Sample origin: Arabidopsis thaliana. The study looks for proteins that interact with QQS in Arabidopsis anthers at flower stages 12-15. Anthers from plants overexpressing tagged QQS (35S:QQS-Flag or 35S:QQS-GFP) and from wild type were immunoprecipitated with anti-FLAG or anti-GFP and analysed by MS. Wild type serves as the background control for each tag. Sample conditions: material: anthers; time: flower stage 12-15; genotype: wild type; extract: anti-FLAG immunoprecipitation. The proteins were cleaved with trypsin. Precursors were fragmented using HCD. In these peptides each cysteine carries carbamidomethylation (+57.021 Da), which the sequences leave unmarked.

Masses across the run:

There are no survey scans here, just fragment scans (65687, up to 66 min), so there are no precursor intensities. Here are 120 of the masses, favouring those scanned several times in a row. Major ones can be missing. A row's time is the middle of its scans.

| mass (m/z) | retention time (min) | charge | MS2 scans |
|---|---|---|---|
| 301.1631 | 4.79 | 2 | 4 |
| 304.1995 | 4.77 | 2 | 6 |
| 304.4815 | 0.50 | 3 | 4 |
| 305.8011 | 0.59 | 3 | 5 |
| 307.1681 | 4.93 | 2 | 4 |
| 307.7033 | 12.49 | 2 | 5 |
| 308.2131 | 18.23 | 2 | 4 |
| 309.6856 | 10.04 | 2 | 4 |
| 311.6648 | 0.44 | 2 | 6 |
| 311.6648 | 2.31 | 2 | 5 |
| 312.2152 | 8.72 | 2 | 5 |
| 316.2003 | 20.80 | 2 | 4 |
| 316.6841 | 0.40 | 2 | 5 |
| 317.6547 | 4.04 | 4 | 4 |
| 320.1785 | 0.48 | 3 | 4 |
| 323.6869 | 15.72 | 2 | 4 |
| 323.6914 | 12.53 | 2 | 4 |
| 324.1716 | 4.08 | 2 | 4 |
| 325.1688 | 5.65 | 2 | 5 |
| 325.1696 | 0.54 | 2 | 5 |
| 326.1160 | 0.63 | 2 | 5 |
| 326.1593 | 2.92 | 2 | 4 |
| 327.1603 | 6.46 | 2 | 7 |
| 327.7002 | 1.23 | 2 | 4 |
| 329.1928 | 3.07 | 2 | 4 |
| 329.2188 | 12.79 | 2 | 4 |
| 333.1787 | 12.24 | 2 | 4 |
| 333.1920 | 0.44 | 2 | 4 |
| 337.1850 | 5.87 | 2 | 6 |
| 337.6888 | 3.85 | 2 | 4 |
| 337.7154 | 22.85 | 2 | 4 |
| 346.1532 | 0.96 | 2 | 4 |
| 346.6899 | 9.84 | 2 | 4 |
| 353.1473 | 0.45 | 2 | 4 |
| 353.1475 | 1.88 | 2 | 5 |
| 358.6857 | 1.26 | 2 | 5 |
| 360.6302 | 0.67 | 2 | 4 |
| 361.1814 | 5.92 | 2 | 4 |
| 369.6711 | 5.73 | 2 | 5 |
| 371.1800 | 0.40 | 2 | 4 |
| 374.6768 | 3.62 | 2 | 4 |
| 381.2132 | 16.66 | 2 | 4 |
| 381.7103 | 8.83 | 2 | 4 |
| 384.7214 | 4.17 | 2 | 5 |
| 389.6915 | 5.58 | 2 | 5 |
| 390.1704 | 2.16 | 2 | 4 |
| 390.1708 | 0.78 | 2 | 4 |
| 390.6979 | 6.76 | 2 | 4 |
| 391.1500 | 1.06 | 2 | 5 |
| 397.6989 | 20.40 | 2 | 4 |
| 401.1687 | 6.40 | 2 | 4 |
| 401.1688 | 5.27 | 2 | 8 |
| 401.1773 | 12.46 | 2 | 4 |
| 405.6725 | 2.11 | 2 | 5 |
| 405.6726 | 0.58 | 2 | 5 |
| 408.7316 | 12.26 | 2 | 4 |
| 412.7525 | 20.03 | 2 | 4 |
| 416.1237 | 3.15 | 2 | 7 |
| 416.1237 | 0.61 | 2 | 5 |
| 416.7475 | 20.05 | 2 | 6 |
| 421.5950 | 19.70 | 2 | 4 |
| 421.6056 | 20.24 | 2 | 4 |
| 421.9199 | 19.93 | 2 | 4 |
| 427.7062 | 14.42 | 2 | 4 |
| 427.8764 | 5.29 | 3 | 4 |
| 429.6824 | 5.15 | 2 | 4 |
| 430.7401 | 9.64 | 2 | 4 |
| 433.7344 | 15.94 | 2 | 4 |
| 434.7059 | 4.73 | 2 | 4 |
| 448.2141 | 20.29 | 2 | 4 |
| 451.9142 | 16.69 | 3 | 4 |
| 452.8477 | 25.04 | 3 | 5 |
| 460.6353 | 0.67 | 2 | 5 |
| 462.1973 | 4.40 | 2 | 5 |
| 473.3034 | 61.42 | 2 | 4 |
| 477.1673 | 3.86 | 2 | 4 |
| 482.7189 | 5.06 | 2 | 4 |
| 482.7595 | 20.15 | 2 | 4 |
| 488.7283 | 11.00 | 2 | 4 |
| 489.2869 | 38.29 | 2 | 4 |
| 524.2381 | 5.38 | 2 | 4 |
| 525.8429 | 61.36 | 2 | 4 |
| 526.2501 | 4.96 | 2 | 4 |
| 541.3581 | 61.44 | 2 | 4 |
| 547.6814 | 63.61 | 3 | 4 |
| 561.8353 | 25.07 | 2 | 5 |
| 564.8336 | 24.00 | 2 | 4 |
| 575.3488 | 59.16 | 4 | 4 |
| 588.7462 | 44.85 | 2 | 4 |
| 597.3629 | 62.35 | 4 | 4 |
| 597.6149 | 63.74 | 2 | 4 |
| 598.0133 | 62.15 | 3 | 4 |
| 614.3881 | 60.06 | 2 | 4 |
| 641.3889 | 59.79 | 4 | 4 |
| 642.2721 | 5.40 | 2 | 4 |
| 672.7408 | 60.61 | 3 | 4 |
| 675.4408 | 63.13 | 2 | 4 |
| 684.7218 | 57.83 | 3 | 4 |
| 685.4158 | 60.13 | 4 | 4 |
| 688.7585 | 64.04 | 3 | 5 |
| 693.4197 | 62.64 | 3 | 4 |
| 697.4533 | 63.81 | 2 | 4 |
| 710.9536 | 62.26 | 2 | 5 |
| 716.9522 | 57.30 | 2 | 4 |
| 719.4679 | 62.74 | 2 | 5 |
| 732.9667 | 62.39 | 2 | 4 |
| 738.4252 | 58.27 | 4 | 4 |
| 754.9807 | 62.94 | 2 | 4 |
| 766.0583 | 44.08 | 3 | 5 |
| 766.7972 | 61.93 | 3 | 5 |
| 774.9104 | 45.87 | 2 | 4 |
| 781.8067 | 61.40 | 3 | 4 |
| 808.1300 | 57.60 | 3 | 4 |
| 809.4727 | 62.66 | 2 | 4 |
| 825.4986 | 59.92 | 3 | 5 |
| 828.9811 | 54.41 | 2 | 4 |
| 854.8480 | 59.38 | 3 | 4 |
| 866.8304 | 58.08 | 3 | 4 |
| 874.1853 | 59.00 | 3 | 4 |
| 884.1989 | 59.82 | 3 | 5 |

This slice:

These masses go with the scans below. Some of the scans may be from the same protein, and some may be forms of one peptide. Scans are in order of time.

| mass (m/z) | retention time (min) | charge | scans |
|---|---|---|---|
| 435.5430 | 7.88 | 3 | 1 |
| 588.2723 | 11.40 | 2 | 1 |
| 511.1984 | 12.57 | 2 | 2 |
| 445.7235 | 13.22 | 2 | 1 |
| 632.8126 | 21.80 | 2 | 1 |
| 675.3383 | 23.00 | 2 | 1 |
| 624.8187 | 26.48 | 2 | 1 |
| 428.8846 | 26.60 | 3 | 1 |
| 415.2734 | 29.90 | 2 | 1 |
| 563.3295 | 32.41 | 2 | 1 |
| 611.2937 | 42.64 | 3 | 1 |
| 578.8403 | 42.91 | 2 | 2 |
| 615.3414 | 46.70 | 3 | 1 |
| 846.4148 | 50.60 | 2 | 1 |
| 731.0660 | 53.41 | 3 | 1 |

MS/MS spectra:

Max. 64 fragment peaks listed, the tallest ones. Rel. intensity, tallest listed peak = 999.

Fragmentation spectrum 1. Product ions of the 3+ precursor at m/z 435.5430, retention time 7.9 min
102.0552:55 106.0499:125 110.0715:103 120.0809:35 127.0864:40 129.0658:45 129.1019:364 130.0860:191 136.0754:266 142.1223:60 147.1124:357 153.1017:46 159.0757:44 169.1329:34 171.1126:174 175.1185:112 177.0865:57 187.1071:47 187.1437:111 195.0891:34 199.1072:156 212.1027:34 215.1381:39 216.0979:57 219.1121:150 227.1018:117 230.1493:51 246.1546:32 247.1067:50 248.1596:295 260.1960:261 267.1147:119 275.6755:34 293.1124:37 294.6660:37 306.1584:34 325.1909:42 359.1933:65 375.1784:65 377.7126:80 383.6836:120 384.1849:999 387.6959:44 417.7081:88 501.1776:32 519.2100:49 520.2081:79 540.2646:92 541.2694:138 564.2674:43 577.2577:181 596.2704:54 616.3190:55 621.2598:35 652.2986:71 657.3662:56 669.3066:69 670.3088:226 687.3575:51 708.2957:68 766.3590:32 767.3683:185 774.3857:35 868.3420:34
Leading candidate: ITNSEHM[+15.9949]TDLK
How sure: highly likely, 90%
Assignments:
* 102.06 = immonium E
* 110.07 = immonium H
* 129.10 = y1-H2O
* 130.09 = y1-NH3
* 147.11 = y1
* 187.14 = a2
* 215.14 = b2
* 260.20 = y2
* 564.27 = y10-CH4SO(2+)
* 596.27 = y10(2+)

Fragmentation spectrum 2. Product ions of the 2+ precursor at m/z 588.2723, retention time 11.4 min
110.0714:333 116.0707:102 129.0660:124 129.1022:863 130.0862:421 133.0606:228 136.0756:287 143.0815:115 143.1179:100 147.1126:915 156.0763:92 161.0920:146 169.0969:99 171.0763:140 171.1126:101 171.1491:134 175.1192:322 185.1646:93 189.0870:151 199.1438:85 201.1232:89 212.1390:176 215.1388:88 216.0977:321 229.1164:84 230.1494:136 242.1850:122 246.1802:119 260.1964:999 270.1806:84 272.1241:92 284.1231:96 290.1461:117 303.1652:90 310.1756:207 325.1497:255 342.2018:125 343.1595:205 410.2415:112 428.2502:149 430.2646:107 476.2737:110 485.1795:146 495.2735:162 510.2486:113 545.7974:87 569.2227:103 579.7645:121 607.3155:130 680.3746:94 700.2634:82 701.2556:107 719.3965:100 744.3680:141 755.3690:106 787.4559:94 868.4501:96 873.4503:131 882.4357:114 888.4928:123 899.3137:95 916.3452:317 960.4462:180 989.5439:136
Leading candidate: TNSEHMTDLK
How sure: almost certain, 99%
Assignments:
* 110.07 = immonium H
* 129.10 = y1-H2O
* 130.09 = y1-NH3
* 147.11 = y1
* 216.10 = b2
* 242.19 = y2-H2O
* 260.20 = y2
* 476.27 = y4
* 485.18 = internal-SEHM
* 569.22 = b5
* 579.76 = parent-NH3(2+)
* 607.32 = y5
* 700.26 = b6
* 744.37 = y6
* 899.31 = b8-NH3
* 916.35 = b8
* 960.45 = y8

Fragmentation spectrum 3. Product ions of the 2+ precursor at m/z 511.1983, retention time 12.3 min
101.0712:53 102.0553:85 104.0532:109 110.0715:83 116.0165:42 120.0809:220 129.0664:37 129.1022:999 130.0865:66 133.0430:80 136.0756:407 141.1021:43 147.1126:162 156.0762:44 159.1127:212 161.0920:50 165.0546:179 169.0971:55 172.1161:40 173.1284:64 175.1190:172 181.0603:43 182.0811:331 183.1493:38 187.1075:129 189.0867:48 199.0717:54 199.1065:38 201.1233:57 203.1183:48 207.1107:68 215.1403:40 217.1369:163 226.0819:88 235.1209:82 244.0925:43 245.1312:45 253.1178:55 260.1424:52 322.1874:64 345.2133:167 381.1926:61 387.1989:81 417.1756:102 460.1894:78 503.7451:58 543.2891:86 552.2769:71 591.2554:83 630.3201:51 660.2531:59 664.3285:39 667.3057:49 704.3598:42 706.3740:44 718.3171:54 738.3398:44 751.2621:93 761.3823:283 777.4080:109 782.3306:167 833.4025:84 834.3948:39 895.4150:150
Leading candidate: ENPHMCAY
How sure: about even, 45%
Assignments:
* 102.06 = a1
* 104.05 = immonium M
* 110.07 = immonium H
* 133.04 = immonium C(cam)
* 136.08 = immonium Y
* 182.08 = y1
* 226.08 = b2-H2O
* 244.09 = b2
* 253.12 = y2
* 460.19 = b4-H2O
* 751.26 = b6-H2O

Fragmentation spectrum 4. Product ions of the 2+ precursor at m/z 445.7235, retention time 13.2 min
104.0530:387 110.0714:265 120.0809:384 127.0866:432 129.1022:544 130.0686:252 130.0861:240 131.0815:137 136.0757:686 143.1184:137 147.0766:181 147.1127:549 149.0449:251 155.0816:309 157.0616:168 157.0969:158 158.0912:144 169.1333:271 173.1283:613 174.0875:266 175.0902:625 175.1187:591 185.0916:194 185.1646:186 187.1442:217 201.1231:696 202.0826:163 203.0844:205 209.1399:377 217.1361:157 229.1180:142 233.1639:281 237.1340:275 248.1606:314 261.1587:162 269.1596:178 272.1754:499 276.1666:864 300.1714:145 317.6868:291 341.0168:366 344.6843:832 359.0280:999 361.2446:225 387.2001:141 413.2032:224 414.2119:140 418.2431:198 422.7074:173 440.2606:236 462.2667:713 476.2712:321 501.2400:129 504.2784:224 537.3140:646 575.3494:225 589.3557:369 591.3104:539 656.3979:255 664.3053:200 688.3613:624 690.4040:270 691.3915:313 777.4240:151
Leading candidate: MAPSLDTR
How sure: almost certain, 98%
Assignments:
* 104.05 = immonium M
* 158.09 = y1-NH3
* 175.09 = a2
* 175.12 = y1
* 203.08 = b2
* 276.17 = y2
* 344.68 = y6(2+)
* 413.20 = internal-PSLD
* 504.28 = y4
* 591.31 = y5
* 688.36 = y6

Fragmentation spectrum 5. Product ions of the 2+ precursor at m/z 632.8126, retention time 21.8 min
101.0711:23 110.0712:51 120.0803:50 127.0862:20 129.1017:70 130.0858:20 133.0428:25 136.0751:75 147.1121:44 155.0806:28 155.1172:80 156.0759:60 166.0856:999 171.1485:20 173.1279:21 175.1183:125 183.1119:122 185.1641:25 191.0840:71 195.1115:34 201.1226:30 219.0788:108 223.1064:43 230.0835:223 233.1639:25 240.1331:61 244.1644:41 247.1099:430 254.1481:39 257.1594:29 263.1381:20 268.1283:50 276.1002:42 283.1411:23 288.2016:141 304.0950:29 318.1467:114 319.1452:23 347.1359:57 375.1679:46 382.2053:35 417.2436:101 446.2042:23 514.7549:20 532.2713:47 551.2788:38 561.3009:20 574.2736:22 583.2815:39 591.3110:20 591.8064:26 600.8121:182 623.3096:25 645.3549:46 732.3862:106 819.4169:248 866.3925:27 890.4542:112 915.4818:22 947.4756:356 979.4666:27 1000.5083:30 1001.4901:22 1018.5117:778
Leading candidate: VM[+15.9949]AGASSLDEIR
How sure: almost certain, 99%
Assignments:
* 173.13 = internal-SL-CO
* 175.12 = y1
* 183.11 = b2-CH4SO
* 191.08 = internal-M[+15.9949]A-CO
* 201.12 = internal-SL
* 219.08 = internal-M[+15.9949]A
* 247.11 = b2
* 254.15 = b3-CH4SO
* 276.10 = internal-M[+15.9949]AG
* 288.20 = y2
* 318.15 = b3
* 347.14 = internal-M[+15.9949]AGA
* 375.17 = b4
* 382.21 = b5-CH4SO
* 417.24 = y3
* 446.20 = b5
* 532.27 = y4
* 551.28 = y11-CH4SO(2+)
* 574.27 = y11-H2O(2+)
* 583.28 = y11(2+)
* 600.81 = parent-CH4SO(2+)
* 645.35 = y5
* 732.39 = y6
* 819.42 = y7
* 890.45 = y8
* 947.48 = y9
* 1000.51 = y10-H2O
* 1001.49 = y10-NH3
* 1018.51 = y10

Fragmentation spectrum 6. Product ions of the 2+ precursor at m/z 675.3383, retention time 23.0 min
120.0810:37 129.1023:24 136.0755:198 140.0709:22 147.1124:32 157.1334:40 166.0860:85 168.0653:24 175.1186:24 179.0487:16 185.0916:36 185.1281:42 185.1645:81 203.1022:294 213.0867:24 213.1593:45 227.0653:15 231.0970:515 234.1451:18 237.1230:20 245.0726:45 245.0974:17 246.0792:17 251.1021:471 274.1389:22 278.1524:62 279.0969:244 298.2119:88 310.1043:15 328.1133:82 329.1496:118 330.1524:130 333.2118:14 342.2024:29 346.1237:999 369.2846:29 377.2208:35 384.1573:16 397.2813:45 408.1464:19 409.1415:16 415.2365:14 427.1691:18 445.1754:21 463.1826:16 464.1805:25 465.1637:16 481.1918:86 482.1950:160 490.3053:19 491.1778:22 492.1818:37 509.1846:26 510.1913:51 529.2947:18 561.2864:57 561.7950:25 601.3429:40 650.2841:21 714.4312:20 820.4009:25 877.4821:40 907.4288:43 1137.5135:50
Leading candidate: IVTESGITDQMR
How sure: highly likely, 90%
Assignments:
* 175.12 = y1
* 185.16 = a2
* 213.16 = b2
* 650.28 = y5
* 820.40 = y7
* 907.43 = y8
* 1137.51 = y10

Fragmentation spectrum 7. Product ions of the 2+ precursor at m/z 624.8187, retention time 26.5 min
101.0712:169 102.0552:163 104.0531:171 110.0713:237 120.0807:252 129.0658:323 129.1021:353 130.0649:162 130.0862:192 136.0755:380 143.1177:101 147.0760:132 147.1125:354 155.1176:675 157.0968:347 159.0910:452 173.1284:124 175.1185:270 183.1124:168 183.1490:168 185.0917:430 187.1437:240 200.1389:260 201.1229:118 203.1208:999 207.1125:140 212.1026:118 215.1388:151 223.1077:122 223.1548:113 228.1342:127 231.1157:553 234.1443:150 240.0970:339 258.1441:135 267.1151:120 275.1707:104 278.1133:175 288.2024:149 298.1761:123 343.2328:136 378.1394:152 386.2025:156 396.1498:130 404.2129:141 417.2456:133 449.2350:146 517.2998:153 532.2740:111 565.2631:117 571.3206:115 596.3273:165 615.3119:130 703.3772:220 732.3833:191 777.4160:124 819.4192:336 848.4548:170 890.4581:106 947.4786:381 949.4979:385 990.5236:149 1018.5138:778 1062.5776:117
Against scan 5, this peptide measures about 15.99 Da lighter. Shared peaks include that scan's y2, y3, y4, y6, y7, y8, y9 and y10. Moved by the same mass: that scan's b2 to 231.12.
Leading candidate: VMAGASSLDEIR
How sure: almost certain, 99%
Assignments:
* 102.06 = immonium E
* 104.05 = immonium M
* 175.12 = y1
* 203.12 = a2
* 231.12 = b2
* 288.20 = y2
* 417.25 = y3
* 532.27 = y4
* 732.38 = y6
* 819.42 = y7
* 890.46 = y8
* 947.48 = y9
* 1018.51 = y10

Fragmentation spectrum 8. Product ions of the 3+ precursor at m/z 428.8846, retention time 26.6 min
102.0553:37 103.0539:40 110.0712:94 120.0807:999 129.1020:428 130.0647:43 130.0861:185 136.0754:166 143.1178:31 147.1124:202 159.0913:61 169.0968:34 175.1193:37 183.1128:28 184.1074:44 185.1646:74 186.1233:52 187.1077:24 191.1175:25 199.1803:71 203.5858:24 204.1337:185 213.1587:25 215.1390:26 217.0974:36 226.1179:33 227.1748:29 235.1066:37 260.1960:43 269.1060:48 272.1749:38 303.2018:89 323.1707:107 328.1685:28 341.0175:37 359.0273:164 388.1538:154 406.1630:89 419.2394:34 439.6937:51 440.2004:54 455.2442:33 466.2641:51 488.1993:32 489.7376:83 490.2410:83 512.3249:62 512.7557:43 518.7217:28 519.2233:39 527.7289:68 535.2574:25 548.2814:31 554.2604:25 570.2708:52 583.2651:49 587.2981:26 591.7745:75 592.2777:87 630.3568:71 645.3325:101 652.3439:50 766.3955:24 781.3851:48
Leading candidate: HMHLTEEFLK
How sure: almost certain, 99%
Assignments:
* 102.06 = immonium E
* 110.07 = immonium H
* 120.08 = immonium F
* 129.10 = y1-H2O
* 130.09 = y1-NH3
* 147.11 = y1
* 203.59 = b3(2+)
* 204.13 = y3(2+)
* 215.14 = internal-LT
* 260.20 = y2
* 269.11 = b2
* 388.15 = b3-H2O
* 406.16 = b3
* 439.69 = b7(2+)
* 766.40 = y6
Probable second peptide in the scan: FDDKEWYVGK [z=3] - y3 303.20, y4 466.26, y5 652.34, y6 781.39

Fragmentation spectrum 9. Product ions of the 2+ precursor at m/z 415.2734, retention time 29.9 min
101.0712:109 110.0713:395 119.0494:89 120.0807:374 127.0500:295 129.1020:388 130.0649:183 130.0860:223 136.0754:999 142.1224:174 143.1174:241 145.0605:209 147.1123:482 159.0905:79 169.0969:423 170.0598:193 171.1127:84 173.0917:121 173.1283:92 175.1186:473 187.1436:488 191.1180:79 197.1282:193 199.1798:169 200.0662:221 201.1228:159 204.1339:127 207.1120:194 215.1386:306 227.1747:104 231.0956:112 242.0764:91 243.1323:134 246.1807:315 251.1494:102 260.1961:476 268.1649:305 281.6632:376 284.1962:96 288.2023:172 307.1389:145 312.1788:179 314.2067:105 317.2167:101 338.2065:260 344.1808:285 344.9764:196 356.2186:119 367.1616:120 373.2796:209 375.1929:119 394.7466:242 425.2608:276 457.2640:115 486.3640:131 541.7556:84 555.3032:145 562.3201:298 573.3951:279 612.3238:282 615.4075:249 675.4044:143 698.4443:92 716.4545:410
Leading candidate: LTELILK
How sure: highly likely, 90%
Could also be: LETLIIK, less likely, 10%
Assignments (top candidate):
* 129.10 = y1-H2O
* 130.09 = y1-NH3
* 147.11 = y1
* 187.14 = a2
* 197.13 = b2-H2O
* 215.14 = b2
* 260.20 = y2
* 338.21 = internal-ELI-H2O
* 344.18 = b3
* 356.22 = internal-ELI
* 373.28 = y3
* 457.26 = b4
* 486.36 = y4
* 615.41 = y5
* 698.44 = y6-H2O
* 716.45 = y6

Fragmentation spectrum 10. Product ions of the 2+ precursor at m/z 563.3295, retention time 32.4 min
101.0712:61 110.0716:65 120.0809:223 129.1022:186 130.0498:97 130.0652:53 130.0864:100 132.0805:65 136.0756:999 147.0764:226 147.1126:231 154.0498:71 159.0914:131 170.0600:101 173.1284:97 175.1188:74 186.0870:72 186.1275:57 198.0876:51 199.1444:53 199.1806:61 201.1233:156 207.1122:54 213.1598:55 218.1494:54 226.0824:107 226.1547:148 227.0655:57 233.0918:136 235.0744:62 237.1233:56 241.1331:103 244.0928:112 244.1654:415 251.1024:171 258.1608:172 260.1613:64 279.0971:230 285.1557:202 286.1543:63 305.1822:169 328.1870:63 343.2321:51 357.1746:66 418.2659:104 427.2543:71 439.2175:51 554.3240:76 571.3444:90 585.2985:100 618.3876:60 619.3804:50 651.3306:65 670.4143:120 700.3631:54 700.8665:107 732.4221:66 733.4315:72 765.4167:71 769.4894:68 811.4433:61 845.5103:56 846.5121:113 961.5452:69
Leading candidate: QDIVVVEVPK
How sure: almost certain, 99%
Assignments:
* 101.07 = a1
* 129.10 = y1-H2O
* 130.09 = y1-NH3
* 147.11 = y1
* 226.08 = b2-H2O
* 226.15 = y2-H2O
* 227.07 = b2-NH3
* 244.09 = b2
* 244.17 = y2
* 328.19 = internal-DIV
* 343.23 = y3
* 357.17 = b3
* 427.25 = internal-DIVV
* 439.22 = b4-NH3
* 554.32 = parent-H2O(2+)
* 571.34 = y5
* 670.41 = y6
* 765.42 = b7-H2O
* 769.49 = y7
* 961.55 = b9-H2O

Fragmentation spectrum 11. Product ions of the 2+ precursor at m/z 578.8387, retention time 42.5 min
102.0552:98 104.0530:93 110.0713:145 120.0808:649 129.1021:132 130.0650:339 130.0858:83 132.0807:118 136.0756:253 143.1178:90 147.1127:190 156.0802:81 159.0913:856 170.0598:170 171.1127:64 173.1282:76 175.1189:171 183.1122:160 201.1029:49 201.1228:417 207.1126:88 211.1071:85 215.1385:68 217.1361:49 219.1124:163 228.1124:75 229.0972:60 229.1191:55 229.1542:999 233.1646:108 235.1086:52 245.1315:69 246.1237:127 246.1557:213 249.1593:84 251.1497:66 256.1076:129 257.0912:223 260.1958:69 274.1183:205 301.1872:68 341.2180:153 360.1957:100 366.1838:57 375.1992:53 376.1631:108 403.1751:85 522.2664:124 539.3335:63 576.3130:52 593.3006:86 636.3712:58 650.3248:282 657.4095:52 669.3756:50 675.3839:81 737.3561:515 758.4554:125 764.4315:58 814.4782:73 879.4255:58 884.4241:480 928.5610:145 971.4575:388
Leading candidate: EVGLTFHLLK
How sure: almost certain, 99%
Assignments:
* 102.06 = a1
* 110.07 = immonium H
* 120.08 = immonium F
* 129.10 = y1-H2O
* 130.09 = y1-NH3
* 147.11 = y1
* 201.12 = a2
* 211.11 = b2-H2O
* 229.12 = b2
* 260.20 = y2
* 657.41 = y5
* 758.46 = y6
* 928.56 = y8

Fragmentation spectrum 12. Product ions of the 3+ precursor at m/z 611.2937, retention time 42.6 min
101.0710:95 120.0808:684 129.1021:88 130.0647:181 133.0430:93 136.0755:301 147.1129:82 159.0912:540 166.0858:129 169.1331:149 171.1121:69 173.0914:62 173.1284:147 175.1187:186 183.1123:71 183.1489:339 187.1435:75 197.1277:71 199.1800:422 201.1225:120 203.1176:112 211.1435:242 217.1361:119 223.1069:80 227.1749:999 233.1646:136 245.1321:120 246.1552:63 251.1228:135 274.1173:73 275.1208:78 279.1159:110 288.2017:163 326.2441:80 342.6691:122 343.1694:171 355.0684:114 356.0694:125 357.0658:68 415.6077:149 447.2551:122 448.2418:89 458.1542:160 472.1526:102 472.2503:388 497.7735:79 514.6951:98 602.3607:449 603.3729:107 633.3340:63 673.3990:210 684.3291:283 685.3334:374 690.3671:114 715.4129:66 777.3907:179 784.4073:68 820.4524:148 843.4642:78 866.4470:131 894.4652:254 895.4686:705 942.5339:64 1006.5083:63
Leading candidate: LMMYQQGCFAGGTVLR
How sure: highly likely, 90%
Assignments:
* 101.07 = immonium Q
* 120.08 = immonium F
* 133.04 = immonium C(cam)
* 136.08 = immonium Y
* 175.12 = y1
* 217.14 = a2
* 245.13 = b2
* 288.20 = y2
* 602.36 = y6
* 673.40 = y7

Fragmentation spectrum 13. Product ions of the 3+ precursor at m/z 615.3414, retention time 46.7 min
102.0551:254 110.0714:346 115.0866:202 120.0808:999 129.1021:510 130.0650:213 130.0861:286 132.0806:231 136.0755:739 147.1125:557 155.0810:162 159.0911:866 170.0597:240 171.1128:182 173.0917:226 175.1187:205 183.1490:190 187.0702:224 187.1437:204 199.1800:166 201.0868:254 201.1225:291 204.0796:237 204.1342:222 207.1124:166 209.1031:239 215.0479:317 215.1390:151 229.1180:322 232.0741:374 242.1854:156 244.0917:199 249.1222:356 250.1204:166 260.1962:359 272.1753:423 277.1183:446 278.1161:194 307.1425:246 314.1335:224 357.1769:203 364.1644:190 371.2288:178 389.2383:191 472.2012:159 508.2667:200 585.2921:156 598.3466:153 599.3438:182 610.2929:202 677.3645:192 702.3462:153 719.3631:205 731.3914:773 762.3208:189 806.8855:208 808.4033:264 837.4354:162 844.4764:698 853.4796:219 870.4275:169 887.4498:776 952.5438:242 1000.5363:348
Leading candidate: WIAHPGGPAILDQVEIK
How sure: almost certain, 99%
Assignments:
* 102.06 = immonium E
* 110.07 = immonium H
* 129.10 = y1-H2O
* 130.09 = y1-NH3
* 147.11 = y1
* 159.09 = immonium W
* 242.19 = y2-H2O
* 260.20 = y2
* 272.18 = a2
* 357.18 = internal-LDQ
* 371.23 = y3-H2O
* 389.24 = y3
* 472.20 = internal-DQVE
* 508.27 = b4
* 599.34 = y5-NH3
* 719.36 = b7
* 731.39 = y6
* 844.48 = y7
* 887.45 = b9
* 1000.54 = b10

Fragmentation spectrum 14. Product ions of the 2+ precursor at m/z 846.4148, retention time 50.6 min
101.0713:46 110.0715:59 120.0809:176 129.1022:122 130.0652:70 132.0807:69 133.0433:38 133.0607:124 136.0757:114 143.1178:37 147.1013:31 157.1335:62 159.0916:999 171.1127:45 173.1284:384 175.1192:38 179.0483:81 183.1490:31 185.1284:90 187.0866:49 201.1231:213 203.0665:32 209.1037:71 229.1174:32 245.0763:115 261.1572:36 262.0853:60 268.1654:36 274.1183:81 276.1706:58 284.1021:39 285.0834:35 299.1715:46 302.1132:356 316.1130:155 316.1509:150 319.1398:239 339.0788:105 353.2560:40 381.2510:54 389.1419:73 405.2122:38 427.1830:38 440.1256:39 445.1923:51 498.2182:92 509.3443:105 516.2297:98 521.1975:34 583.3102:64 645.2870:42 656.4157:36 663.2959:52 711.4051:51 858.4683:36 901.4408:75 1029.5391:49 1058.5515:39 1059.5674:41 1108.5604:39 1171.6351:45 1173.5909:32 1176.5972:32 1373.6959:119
Leading candidate: SLDEAFKPLGISDWN
How sure: almost certain, 99%
Assignments:
* 120.08 = immonium F
* 133.06 = y1
* 143.12 = internal-LG-CO
* 159.09 = immonium W
* 171.11 = internal-LG
* 173.13 = a2
* 201.12 = b2
* 203.07 = internal-SD
* 229.12 = internal-LD
* 245.08 = internal-DE
* 268.17 = internal-PLG
* 276.17 = internal-FK
* 302.11 = y2-NH3
* 316.11 = internal-DEA
* 316.15 = b3
* 319.14 = y2
* 381.25 = internal-PLGI
* 427.18 = b4-H2O
* 445.19 = b4
* 498.22 = b5-H2O
* 516.23 = b5
* 521.20 = y4
* 583.31 = internal-PLGISD
* 645.29 = b6-H2O
* 663.30 = b6
* 901.44 = y8
* 1029.54 = y9
* 1058.55 = b10
* 1171.64 = b11
* 1176.60 = y10
* 1373.70 = b13

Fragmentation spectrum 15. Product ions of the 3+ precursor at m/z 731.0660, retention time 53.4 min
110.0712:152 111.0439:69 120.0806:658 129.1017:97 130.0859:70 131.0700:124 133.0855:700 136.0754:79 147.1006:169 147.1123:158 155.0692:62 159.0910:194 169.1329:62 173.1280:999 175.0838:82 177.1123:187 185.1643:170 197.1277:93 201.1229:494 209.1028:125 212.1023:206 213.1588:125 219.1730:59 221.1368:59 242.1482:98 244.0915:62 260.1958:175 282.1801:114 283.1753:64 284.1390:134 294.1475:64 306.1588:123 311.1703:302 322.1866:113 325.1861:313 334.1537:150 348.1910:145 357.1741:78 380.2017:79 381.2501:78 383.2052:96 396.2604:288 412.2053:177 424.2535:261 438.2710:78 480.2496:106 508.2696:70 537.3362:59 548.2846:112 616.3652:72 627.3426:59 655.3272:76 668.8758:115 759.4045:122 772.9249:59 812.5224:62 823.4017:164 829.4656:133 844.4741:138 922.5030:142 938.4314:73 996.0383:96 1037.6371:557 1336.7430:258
Relative to scan 13, the neutral mass is about 347.17 Da heavier. Shared peaks include that scan's y1, y2 and y7.
Leading candidate: SLFWIAHPGGPAILDQVEIK
How sure: highly likely, 90%
Assignments:
* 110.07 = immonium H
* 120.08 = immonium F
* 129.10 = y1-H2O
* 130.09 = y1-NH3
* 147.11 = y1
* 159.09 = immonium W
* 173.13 = a2
* 201.12 = b2
* 212.10 = internal-PGG
* 260.20 = y2
* 282.18 = internal-PAI
* 322.19 = internal-IAH
* 348.19 = b3
* 357.17 = internal-LDQ
* 616.37 = y5
* 668.88 = y13(2+)
* 772.92 = y15(2+)
* 829.47 = y16(2+)
* 844.47 = y7
* 922.50 = y17(2+)
* 996.04 = y18(2+)
* 1336.74 = y13

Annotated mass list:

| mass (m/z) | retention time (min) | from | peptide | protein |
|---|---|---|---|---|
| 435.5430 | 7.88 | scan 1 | ITNSEHM[+15.9949]TDLK | CHS |
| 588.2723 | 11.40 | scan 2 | TNSEHMTDLK | CHS |
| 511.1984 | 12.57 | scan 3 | ENPHMCAY (only a guess) | CHS, if the peptide is right |
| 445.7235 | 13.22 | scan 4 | MAPSLDTR | CHS |
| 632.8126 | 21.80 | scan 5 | VM[+15.9949]AGASSLDEIR | CHS |
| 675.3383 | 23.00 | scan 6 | IVTESGITDQMR | Uncharacterized protein (A0A654F4R2) |
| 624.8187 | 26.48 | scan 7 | VMAGASSLDEIR | CHS |
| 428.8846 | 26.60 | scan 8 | HMHLTEEFLK | CHS |
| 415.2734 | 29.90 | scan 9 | LTELILK | Uncharacterized protein (A0A654F4R2) |
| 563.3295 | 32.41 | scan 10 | QDIVVVEVPK | CHS |
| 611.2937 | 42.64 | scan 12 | LMMYQQGCFAGGTVLR | CHS |
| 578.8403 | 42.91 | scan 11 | EVGLTFHLLK | CHS |
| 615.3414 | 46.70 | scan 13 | WIAHPGGPAILDQVEIK | CHS |
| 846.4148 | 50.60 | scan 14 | SLDEAFKPLGISDWN | CHS |
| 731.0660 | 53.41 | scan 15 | SLFWIAHPGGPAILDQVEIK | CHS |

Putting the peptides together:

- Scans 1, 2, 4, 5, 7, 8, 10, 11, 12, 13, 14 and 15: 11 peptides of Chalcone synthase (CHS, P13114). These scans cover residues 2-13, 48-58, 74-83, 92-109, 162-177, 266-275 and 288-322 of its 395 residues. Scan 3 may belong here too.
- Scans 6 and 9: 2 peptides of Uncharacterized protein (AN1_LOCUS11999, A0A654F4R2). These scans cover residues 148-166 of its 865 residues.